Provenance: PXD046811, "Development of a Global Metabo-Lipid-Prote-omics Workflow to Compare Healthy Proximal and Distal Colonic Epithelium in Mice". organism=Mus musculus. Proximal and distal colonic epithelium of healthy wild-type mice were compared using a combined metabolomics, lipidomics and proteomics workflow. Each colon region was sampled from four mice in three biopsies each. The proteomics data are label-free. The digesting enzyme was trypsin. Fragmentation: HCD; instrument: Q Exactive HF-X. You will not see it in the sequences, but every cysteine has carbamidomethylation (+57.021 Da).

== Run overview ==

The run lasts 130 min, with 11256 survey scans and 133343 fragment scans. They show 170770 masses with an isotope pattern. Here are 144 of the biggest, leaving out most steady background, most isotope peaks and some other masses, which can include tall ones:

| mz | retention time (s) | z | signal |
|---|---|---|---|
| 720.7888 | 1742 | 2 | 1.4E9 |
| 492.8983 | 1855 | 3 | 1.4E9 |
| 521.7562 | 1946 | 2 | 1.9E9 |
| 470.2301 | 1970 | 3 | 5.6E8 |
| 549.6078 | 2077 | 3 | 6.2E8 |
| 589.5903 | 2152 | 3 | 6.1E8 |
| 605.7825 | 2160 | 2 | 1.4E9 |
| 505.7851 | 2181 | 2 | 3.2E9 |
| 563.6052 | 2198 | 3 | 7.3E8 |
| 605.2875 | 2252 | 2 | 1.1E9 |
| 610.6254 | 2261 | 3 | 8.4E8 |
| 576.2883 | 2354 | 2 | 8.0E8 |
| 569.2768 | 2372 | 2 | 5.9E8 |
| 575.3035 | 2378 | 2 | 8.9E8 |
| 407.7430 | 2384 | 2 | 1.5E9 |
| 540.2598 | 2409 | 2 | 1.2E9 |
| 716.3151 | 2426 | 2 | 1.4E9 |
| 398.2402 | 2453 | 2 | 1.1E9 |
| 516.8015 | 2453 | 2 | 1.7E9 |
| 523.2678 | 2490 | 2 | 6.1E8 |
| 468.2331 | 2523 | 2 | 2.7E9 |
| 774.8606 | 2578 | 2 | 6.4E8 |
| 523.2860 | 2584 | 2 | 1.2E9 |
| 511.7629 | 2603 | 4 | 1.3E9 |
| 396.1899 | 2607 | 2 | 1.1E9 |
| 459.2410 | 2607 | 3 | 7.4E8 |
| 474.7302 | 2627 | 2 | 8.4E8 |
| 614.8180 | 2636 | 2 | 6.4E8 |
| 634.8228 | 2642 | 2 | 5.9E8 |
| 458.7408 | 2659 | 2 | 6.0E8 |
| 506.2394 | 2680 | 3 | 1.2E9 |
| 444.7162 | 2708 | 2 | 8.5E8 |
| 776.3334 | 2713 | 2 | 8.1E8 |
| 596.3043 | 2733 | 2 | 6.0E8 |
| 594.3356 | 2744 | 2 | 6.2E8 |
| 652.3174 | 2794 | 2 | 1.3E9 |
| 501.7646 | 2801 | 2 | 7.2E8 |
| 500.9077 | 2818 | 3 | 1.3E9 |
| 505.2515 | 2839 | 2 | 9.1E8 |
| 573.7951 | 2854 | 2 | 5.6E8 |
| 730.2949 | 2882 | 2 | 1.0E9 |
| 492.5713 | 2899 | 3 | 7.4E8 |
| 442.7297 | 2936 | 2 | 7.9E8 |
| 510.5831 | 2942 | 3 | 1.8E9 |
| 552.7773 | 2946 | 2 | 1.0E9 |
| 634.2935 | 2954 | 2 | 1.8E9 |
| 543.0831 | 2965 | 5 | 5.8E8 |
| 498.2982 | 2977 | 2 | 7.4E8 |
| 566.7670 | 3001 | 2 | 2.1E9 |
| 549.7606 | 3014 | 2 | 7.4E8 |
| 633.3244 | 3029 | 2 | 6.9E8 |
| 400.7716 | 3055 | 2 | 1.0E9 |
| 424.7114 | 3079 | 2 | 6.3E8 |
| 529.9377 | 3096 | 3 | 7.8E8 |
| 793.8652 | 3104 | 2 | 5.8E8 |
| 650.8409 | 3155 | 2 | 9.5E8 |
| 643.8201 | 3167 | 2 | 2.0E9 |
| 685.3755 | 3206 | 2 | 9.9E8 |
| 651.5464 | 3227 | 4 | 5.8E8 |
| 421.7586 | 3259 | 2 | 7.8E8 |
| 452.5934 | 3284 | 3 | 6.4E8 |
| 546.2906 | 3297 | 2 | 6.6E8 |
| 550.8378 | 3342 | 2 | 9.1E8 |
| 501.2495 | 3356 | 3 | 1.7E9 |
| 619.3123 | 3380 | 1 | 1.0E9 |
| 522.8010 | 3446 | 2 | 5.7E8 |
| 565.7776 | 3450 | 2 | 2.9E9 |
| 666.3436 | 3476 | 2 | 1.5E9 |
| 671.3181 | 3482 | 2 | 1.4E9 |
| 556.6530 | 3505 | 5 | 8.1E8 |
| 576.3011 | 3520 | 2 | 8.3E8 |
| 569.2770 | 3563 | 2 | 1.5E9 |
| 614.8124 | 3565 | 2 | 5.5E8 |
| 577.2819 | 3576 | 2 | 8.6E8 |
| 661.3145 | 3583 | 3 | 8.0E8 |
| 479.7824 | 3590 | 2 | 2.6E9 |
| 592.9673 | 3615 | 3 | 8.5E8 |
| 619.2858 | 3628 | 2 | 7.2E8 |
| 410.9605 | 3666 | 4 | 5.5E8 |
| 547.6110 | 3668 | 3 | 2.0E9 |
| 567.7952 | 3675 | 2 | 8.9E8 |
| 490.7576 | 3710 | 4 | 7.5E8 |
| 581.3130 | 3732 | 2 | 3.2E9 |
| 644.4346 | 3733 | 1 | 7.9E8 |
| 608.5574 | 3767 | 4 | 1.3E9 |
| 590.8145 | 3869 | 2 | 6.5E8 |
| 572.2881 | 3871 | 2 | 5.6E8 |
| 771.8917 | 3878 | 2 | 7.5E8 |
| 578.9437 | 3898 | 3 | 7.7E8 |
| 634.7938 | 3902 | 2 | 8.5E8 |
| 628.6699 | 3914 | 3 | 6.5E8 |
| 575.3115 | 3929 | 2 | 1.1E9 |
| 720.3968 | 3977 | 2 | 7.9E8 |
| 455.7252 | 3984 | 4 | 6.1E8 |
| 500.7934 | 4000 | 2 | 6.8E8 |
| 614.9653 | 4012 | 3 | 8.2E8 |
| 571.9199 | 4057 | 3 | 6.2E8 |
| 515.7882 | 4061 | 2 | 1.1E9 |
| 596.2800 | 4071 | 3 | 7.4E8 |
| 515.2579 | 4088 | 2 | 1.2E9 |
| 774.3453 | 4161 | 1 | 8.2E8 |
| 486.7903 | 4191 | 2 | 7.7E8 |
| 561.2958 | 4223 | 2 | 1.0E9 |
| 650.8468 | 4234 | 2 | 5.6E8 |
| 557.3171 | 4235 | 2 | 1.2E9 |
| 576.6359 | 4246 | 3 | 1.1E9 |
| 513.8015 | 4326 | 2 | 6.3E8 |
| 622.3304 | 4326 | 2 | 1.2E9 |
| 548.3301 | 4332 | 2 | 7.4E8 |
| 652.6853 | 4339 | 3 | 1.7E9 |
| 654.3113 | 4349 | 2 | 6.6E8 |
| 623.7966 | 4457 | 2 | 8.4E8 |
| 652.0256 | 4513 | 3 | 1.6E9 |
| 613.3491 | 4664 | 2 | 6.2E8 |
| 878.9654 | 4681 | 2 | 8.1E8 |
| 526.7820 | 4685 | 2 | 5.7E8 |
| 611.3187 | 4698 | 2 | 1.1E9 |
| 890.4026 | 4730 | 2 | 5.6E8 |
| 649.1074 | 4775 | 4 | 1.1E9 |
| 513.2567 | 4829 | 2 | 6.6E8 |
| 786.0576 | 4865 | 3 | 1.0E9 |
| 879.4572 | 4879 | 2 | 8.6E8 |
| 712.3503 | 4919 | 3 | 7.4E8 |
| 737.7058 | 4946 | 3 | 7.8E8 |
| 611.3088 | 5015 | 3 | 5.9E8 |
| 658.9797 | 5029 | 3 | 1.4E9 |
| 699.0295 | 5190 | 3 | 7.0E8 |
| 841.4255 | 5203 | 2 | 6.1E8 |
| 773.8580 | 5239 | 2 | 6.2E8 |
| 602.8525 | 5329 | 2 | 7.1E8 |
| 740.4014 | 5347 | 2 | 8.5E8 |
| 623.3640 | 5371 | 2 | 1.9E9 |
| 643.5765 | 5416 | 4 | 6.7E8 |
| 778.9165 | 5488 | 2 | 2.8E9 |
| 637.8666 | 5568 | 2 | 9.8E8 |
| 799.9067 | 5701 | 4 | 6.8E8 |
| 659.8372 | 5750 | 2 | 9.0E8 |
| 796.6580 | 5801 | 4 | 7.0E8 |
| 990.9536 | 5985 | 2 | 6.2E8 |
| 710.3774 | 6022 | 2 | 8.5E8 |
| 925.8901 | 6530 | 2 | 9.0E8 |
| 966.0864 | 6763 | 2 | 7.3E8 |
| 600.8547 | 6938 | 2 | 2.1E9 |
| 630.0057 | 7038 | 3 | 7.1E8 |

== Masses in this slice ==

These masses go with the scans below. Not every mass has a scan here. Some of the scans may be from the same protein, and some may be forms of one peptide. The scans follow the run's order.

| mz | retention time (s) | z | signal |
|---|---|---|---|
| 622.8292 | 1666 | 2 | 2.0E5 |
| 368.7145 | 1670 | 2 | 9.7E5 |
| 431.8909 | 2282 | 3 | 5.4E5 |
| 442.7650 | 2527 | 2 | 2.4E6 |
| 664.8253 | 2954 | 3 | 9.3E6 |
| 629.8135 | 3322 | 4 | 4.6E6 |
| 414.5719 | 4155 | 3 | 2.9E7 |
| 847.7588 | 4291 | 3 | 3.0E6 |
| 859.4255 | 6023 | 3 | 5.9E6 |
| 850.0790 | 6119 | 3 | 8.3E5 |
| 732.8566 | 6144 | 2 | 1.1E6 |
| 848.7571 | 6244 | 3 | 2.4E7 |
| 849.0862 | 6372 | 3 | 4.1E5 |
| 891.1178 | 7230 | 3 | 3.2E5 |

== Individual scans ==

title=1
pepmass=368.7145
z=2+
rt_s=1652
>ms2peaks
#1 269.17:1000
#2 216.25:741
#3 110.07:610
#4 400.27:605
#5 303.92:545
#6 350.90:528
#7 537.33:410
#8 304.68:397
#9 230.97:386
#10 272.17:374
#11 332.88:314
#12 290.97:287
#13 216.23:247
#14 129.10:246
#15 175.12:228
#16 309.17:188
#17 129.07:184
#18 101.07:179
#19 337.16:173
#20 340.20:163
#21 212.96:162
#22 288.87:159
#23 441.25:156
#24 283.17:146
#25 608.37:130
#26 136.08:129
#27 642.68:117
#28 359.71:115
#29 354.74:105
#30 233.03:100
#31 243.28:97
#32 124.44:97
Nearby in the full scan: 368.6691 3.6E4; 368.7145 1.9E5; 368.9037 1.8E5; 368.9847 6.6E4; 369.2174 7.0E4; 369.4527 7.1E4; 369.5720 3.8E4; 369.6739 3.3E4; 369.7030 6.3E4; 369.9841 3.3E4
Annotation: a2 101.07 | imm(H) 110.07 | b2 129.07 | y1 175.12 | y4++ 269.17 | y2 272.17 | y5++ 304.68 | a4 309.17 | b4 337.16 | y6++ 340.20 | p-H2O++ 359.71 | y3 400.27 | y4 537.33 | y5 608.37
ID: GAAHKPR - 99%
Protein: RIKEN cDNA 2200002D01 gene (2200002D01Rik, Q9D809)

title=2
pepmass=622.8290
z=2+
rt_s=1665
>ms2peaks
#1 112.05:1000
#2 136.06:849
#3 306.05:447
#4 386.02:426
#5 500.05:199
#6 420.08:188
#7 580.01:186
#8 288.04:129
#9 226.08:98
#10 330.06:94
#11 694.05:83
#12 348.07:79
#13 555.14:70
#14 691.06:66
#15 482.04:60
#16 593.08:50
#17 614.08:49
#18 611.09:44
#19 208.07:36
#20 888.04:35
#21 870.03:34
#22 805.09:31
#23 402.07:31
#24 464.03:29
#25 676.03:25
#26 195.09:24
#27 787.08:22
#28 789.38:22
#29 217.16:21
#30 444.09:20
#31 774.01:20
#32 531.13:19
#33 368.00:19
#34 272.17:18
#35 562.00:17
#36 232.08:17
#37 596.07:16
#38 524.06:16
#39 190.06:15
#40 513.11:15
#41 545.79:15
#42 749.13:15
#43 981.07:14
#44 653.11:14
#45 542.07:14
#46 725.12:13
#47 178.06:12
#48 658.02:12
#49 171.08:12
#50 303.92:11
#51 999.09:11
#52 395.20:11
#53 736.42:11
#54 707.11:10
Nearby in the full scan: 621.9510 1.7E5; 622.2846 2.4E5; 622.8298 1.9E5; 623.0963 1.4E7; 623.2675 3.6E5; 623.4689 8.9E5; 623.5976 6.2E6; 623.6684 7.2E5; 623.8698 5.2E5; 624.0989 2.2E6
Annotation: y2 272.17 | y11++ 545.79 | y7 736.42
ID: PGGPEAGAAHKPR - 40%
Protein: RIKEN cDNA 2200002D01 gene (2200002D01Rik, Q9D809), if the peptide is right

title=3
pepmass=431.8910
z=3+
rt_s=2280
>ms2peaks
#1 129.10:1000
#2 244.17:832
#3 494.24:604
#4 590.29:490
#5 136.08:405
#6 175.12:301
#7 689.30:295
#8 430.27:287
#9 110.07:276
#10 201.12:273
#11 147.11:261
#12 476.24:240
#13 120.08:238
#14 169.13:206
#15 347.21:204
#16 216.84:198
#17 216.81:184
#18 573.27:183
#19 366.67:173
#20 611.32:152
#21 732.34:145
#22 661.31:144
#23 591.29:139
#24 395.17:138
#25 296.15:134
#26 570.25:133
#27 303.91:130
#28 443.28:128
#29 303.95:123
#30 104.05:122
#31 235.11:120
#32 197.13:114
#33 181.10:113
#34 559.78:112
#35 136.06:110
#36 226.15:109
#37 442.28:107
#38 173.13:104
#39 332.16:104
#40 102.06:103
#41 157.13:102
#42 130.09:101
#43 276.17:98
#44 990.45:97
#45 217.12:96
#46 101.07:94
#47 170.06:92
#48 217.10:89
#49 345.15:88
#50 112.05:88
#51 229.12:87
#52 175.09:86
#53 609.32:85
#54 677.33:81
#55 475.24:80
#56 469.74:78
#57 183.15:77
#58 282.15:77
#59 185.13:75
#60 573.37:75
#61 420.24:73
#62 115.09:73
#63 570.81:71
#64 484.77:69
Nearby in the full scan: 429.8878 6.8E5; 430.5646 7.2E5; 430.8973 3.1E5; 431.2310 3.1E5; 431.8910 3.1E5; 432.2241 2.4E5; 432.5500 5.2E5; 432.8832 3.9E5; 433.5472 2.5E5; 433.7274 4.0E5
Annotation: a1 102.06 | imm(H) 110.07 | y1 175.12 | y2 276.17 | b6++ 296.15 | y3 347.21 | b4 395.17 | y4 476.24 | b5 494.24 | b6-H2O 573.27 | y5 590.29 | b6 591.29
ID: EHGAVPLNEATR - 99%
Protein: UBX domain-containing protein 2B (Ubxn2b, Q0KL01)

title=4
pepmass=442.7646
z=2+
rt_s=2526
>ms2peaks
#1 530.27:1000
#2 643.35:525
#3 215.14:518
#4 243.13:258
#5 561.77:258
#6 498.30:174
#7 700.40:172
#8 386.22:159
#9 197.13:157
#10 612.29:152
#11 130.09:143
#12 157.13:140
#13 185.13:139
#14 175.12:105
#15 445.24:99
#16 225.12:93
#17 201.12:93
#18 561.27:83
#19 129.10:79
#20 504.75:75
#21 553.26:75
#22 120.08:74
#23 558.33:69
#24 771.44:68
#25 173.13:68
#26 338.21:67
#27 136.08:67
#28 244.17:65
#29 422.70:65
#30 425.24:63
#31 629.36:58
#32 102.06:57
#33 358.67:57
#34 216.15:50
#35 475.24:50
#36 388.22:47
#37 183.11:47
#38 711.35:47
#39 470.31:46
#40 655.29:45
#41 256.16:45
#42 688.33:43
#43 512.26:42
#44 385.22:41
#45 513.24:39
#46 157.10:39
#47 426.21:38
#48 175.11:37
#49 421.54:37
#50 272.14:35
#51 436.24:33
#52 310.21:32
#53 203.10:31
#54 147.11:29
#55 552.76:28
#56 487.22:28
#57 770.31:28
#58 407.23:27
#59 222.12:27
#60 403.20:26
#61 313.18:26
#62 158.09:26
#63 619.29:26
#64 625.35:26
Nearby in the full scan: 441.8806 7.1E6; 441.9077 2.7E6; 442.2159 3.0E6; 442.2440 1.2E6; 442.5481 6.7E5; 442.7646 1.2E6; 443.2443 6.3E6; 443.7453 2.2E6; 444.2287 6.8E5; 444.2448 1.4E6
Annotation: y1-H2O 129.10 | y1-NH3 130.09 | y1 147.11 | a2 157.13 | b2 185.13 | b3 256.16 | y4 388.22 | y5 445.24 | y6 558.33 | y7 629.36 | y8 700.40 | y9 771.44
ID: LAAALGPGSK - 99%
Protein: RIKEN cDNA 2200002D01 gene (2200002D01Rik, Q9D809)

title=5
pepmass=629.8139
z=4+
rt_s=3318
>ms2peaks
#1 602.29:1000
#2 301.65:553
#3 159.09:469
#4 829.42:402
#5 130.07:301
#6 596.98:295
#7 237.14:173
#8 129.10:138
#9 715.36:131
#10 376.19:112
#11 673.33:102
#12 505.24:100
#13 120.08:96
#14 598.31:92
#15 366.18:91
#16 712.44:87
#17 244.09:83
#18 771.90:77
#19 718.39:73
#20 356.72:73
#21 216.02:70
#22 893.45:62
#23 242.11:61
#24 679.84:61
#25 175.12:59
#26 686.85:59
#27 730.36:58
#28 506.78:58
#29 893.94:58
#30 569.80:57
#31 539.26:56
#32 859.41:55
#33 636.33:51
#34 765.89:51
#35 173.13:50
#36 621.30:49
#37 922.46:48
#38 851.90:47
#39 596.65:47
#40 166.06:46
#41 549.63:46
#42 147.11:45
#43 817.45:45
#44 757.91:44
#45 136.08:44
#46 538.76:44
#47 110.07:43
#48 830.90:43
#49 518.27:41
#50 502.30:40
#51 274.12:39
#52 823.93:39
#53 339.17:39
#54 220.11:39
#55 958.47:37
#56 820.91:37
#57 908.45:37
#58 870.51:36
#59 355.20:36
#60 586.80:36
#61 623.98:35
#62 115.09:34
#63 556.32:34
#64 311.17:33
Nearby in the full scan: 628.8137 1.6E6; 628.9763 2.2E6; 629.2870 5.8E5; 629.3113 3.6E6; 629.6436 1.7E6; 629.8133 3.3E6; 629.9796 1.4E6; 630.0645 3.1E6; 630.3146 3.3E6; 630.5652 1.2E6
Annotation: imm(H) 110.07 | imm(W) 159.09 | y1 175.12 | b2 237.14 | y5++ 301.65 | b3 366.18 | y3 376.19 | y4 505.24 | b10++ 586.80 | y5 602.29 | b11++ 636.33 | y6 673.33 | b12++ 686.85 | b13++ 715.36 | b6-H2O 718.39 | b14++ 771.90 | b15-NH3++ 820.91 | b15++ 829.42 | y7 859.41 | b16++ 922.46
ID: VHELKEHNGQVTGIDWAPESNR - 99%
Protein: Actin-related protein 2/3 complex subunit 1B (Arpc1b, Q9WV32)

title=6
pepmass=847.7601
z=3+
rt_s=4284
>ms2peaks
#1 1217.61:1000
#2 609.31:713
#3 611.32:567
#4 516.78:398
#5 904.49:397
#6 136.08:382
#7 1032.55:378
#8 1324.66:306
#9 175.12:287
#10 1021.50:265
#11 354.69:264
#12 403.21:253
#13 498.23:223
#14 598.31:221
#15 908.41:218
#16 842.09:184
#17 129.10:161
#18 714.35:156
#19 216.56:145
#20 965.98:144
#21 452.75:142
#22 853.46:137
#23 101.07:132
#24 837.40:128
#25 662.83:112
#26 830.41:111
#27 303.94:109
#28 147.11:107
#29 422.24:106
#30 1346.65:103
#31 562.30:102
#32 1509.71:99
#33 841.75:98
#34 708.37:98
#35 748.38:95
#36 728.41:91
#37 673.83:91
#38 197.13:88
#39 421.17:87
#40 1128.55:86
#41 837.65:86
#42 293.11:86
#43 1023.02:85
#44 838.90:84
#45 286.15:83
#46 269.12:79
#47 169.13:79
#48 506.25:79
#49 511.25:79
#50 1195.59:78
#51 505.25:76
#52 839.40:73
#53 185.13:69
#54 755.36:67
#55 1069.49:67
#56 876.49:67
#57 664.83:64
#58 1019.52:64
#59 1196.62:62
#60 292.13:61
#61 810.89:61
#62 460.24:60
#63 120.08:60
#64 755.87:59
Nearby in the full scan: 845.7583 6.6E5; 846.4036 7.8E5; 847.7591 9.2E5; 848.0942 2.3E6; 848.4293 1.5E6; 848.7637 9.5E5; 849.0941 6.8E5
Annotation: imm(Q) 101.07 | y1-H2O 129.10 | imm(Y) 136.08 | y1 147.11 | PV-CO internal 169.13 | PV internal 197.13 | b2-NH3 269.12 | b2 286.15 | QY internal 292.13 | YE internal 293.11 | b6++ 354.69 | b7++ 403.21 | QYE internal 421.17 | PPVQ internal 422.24 | b8++ 452.75 | b4 498.23 | y4 505.25 | y8++ 511.25 | b9++ 516.78 | b10++ 598.31 | y10++ 609.31 | b5 611.32 | b11++ 662.83 | y11-H2O++ 664.83 | y11++ 673.83 | b6 708.37 | PPVQYE internal 714.35 | y6 748.38 | y12++ 755.36 | p-H2O+++ 841.75 | p-NH3+++ 842.09 | a8 876.49 | b8 904.49 | y7 908.41 | y16++ 965.98 | y8 1021.50 | b9 1032.55 | y19++ 1128.55 | y10 1217.61 | b11 1324.66 | y11 1346.65 | y12 1509.71
ID: ERPDLPPVQYEPVLCSRPTCK - 99%
Protein: Protein transport protein Sec23B (Sec23b, Q9D662)

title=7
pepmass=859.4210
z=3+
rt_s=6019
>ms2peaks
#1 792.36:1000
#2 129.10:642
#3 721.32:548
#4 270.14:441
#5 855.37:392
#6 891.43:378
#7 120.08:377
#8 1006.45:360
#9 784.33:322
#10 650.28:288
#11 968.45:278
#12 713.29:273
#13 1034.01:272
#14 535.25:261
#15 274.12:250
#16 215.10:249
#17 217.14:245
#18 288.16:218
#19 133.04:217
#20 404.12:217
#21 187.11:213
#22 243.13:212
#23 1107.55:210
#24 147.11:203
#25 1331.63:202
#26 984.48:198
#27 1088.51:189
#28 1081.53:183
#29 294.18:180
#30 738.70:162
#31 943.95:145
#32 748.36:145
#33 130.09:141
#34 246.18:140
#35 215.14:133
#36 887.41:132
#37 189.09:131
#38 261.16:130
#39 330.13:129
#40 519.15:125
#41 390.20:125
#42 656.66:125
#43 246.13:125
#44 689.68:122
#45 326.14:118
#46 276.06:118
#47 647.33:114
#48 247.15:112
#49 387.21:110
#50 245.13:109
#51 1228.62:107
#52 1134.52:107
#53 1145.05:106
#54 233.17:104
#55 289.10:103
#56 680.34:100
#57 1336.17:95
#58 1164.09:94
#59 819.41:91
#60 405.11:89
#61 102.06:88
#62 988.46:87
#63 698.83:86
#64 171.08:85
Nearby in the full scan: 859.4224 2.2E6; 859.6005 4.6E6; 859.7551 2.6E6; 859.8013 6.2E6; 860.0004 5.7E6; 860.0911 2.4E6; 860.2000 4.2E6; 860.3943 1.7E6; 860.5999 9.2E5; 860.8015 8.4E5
Annotation: imm(F) 120.08 | y1-H2O 129.10 | y1-NH3 130.09 | imm(C(cam)) 133.04 | y1 147.11 | b2-H2O 171.08 | b2 189.09 | b3-H2O 270.14 | b3 288.16 | y2 294.18 | b12++ 698.83 | y6 713.29 | b13++ 748.36 | y7 784.33 | y8 855.37 | y9 968.45 | y17++ 988.46 | y10 1081.53 | y19++ 1088.51 | y20++ 1145.05
ID: STVLSLDW(+31.99)HPNNVLLAAGSCDFK - 80%
Protein: Actin-related protein 2/3 complex subunit 1B (Arpc1b, Q9WV32) (or a close relative), if the peptide is right

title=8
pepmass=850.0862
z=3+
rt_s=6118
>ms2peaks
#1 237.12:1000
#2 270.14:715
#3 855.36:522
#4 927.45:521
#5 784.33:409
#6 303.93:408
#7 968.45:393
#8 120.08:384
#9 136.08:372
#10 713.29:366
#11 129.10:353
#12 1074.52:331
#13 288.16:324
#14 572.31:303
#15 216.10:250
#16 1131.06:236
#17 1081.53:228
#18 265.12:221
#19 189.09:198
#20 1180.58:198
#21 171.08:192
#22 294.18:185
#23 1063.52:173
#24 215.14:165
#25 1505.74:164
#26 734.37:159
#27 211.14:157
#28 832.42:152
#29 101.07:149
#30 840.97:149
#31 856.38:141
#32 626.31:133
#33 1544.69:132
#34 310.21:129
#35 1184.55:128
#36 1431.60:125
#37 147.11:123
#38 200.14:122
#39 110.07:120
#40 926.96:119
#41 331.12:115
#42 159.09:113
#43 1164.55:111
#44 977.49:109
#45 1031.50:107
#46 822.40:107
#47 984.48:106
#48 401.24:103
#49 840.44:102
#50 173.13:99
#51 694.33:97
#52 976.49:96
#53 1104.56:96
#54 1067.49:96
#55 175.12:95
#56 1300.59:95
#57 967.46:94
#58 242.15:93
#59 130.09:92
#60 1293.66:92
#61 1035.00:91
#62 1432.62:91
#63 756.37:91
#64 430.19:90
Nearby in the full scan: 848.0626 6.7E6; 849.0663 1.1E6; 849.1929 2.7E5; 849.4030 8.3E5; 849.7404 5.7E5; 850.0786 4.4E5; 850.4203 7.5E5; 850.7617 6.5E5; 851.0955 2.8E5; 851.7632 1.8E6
Annotation: imm(H) 110.07 | imm(F) 120.08 | y1-H2O 129.10 | y1-NH3 130.09 | y1 147.11 | imm(W) 159.09 | b2-H2O 171.08 | b2 189.09 | AGS internal 216.10 | b3-H2O 270.14 | b3 288.16 | y2 294.18 | b4 401.24 | y6 713.29 | b13++ 734.37 | y7 784.33 | y8 855.36 | y9 968.45 | y10-H2O 1063.52 | y19++ 1074.52 | y10 1081.53 | y20++ 1131.06 | y21++ 1180.58 | y14 1505.74
ID: STVLSLDW(+3.99)HPNNVLLAAGSCDFK - 80%
Protein: Actin-related protein 2/3 complex subunit 1B (Arpc1b, Q9WV32) (or a close relative), if the peptide is right

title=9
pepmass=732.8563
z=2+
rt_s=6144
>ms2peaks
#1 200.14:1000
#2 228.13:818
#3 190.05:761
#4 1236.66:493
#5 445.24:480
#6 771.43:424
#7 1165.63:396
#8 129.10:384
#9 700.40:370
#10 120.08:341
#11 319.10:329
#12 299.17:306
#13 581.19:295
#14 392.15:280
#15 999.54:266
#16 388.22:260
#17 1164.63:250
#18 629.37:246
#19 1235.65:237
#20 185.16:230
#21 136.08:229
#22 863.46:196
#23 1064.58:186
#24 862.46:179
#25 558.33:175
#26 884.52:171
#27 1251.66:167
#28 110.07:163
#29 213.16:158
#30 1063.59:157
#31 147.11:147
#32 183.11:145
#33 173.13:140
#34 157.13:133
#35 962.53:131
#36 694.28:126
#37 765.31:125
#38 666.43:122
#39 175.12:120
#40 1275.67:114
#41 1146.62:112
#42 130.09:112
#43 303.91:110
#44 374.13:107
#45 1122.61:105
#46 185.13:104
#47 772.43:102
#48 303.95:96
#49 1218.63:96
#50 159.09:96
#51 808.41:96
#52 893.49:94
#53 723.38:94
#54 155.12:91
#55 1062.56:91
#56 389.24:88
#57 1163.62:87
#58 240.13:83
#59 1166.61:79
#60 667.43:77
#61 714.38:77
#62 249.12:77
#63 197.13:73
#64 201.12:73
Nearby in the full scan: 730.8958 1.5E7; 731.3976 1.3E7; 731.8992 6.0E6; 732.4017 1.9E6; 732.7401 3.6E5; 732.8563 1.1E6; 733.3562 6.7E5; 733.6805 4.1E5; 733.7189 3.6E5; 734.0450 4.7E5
Compared with scan 4, this peptide measures about 580.18 Da heavier. Recurring here: scan 4's y1, y4, y5, y6, y7, y8 and y9. Shifted by that mass: that scan's b2 to 765.31 (b6 here).
Annotation: imm(F) 120.08 | y1-H2O 129.10 | y1-NH3 130.09 | y1 147.11 | b1 190.05 | b2 319.10 | EFD-H2O internal 374.13 | y4 388.22 | EFD internal 392.15 | y5 445.24 | y6 558.33 | b4 581.19 | y7 629.37 | b5 694.28 | y8 700.40 | b6 765.31 | y9 771.43 | y10 884.52 | y11 999.54 | y12 1146.62 | y13 1275.67
ID: (+42.01)-M(+15.99)EFDLAAALGPGSK - 99%
Protein: RIKEN cDNA 2200002D01 gene (2200002D01Rik, Q9D809)

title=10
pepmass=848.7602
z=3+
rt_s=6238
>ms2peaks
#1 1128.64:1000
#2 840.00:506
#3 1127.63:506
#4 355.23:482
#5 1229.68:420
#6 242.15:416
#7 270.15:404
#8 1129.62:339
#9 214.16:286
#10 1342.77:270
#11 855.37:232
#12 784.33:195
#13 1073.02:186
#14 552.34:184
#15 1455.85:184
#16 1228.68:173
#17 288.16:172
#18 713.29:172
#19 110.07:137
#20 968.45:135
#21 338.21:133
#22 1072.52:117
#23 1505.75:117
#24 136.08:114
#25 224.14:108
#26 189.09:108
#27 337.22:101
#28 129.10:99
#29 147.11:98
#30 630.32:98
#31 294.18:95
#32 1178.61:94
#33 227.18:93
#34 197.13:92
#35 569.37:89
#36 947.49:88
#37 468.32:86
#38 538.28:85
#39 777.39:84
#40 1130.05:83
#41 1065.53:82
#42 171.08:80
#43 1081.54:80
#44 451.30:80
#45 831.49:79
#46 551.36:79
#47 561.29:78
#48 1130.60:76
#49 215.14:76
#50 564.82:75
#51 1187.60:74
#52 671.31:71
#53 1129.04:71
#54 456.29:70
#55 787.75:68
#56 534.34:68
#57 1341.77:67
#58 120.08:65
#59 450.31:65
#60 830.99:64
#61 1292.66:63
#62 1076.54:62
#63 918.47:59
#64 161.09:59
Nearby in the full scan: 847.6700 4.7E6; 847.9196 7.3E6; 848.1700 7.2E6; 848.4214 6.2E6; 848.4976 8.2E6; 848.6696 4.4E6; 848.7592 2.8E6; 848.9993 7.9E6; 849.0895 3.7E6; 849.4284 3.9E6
Annotation: imm(H) 110.07 | imm(F) 120.08 | y1-H2O 129.10 | y1 147.11 | a2 161.09 | b2-H2O 171.08 | b2 189.09 | b3-H2O 270.15 | b3 288.16 | y2 294.18 | y6 713.29 | y7 784.33 | y8 855.37 | y9 968.45 | y19++ 1072.52 | y19++ isotope 1073.02 | y10 1081.54 | y14 1505.75
ID: STVLSLDWHPNNVLLAAGSCDFK - 99%
Protein: Actin-related protein 2/3 complex subunit 1B (Arpc1b, Q9WV32) (or a close relative)

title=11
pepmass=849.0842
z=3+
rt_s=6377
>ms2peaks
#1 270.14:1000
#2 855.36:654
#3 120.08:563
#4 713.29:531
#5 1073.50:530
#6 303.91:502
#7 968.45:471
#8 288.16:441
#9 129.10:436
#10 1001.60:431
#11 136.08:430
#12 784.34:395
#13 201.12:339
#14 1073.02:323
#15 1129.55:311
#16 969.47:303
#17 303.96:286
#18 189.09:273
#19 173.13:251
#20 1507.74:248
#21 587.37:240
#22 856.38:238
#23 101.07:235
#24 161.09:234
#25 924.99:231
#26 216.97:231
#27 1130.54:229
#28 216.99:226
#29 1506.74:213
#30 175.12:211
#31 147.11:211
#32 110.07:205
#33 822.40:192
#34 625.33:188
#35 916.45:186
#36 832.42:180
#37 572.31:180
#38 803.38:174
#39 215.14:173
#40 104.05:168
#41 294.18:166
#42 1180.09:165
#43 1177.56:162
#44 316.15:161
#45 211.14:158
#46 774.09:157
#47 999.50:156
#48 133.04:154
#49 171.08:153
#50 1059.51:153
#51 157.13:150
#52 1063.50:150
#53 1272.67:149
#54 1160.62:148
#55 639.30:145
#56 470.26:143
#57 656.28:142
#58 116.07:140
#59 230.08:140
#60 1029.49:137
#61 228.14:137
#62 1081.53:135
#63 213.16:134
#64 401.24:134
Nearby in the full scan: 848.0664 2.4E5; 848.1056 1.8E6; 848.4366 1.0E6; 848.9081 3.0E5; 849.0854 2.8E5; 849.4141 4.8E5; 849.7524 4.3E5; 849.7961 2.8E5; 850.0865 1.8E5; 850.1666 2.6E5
Compared with scan 10, this peptide measures about 0.97 Da heavier. Recurring here: that scan's b3, y1, y2, y6, y7, y8, y9 and y10. Moved by the same mass, divided by the ion's charge: scan 10's y14 to 1506.74, y19++ to 1073.02.
Annotation: imm(H) 110.07 | imm(F) 120.08 | y1-H2O 129.10 | imm(C(cam)) 133.04 | y1 147.11 | a2 161.09 | b2-H2O 171.08 | TV-CO internal 173.13 | b2 189.09 | TV internal 201.12 | VL internal 213.16 | NN(+0.98) internal 230.08 | b3-H2O 270.14 | b3 288.16 | y2 294.18 | SLD internal 316.15 | b4 401.24 | b5-H2O 470.26 | y5 656.28 | y6 713.29 | y7 784.34 | y15++ 822.40 | y8 855.36 | y9 968.45 | y18++ 1029.49 | y19++ 1073.02 | y10 1081.53 | y20++ 1129.55 | y14 1506.74 | y14 isotope 1507.74
ID: STVLSLDWHPNN(+0.98)VLLAAGSCDFK - 55%; STVLSLDWHPN(+0.98)NVLLAAGSCDFK - 45%
Protein: Actin-related protein 2/3 complex subunit 1B (Arpc1b, Q9WV32) (or a close relative)

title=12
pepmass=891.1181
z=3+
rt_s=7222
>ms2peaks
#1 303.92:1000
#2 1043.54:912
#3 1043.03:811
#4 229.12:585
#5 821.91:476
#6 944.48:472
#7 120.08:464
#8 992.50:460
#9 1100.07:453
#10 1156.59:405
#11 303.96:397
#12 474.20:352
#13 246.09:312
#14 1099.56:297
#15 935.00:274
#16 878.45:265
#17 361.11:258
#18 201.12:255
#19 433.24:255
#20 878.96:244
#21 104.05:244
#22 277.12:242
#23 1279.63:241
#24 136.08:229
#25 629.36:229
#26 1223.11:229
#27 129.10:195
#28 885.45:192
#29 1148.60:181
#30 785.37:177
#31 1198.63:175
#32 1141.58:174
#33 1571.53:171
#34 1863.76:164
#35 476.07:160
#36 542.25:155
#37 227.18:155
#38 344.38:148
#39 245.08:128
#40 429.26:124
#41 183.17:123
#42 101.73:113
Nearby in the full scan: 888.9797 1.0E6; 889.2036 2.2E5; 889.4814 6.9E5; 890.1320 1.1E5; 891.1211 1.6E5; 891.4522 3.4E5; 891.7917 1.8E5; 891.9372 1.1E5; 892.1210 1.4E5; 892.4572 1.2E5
Annotation: imm(M) 104.05 | y1-H2O 129.10 | a2 201.12 | LL internal 227.18 | b2 229.12 | MN internal 246.09 | DMN internal 361.11 | y4 433.24 | b4 474.20 | y6 629.36 | y14++ 821.91 | y15++ 878.45 | p-NH3+++ 885.45 | y16++ 935.00 | y8 944.48 | y17++ 992.50 | y18++ 1043.03 | y19++ 1099.56 | y19++ isotope 1100.07 | y20++ 1156.59 | y22++ 1279.63
ID: IDMNLTDLLGELQRDPW(+31.99)PVTQGK - 85%
Protein: Protein transport protein Sec23B (Sec23b, Q9D662)

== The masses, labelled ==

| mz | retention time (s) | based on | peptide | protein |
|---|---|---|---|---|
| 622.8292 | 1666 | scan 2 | PGGPEAGAAHKPR (only a guess) | RIKEN cDNA 2200002D01 gene (Q9D809), if the peptide is right |
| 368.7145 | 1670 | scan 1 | GAAHKPR | RIKEN cDNA 2200002D01 gene (Q9D809) |
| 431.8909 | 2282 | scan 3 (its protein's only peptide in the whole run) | EHGAVPLNEATR | Ubxn2b (rests on one peptide) |
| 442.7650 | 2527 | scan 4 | LAAALGPGSK | RIKEN cDNA 2200002D01 gene (Q9D809) |
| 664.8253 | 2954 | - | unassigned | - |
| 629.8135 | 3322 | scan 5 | VHELKEHNGQVTGIDWAPESNR | Arpc1b |
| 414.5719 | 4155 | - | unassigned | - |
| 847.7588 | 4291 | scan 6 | ERPDLPPVQYEPVLCSRPTCK | Sec23b |
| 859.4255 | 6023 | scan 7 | STVLSLDW(+31.99)HPNNVLLAAGSCDFK (uncertain) | Arpc1b (or a close relative), if the peptide is right |
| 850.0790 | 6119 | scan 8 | STVLSLDW(+3.99)HPNNVLLAAGSCDFK (uncertain) | Arpc1b (or a close relative), if the peptide is right |
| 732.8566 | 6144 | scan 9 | (+42.01)-M(+15.99)EFDLAAALGPGSK | RIKEN cDNA 2200002D01 gene (Q9D809) |
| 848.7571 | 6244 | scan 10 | STVLSLDWHPNNVLLAAGSCDFK | Arpc1b (or a close relative) |
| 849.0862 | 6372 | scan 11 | STVLSLDWHPNN(+0.98)VLLAAGSCDFK (site uncertain) | Arpc1b (or a close relative) |
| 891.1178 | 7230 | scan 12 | IDMNLTDLLGELQRDPW(+31.99)PVTQGK | Sec23b |

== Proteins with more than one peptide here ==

- Scans 1, 4 and 9: 3 peptides of RIKEN cDNA 2200002D01 gene (2200002D01Rik, Q9D809). These scans cover residues 1-14 and 39-45 of its 114 residues. Scan 2 may belong here too.
- Scans 5, 10 and 11: 2 peptides of Actin-related protein 2/3 complex subunit 1B (Arpc1b, Q9WV32). These scans cover residues 45-66 and 143-165 of its 372 residues. 1 of the peptides could also come from a close relative. Scans 7 and 8 may belong here too.
- Scans 6 and 12: 2 peptides of Protein transport protein Sec23B (Sec23b, Q9D662). These scans cover residues 47-67 and 238-260 of its 767 residues.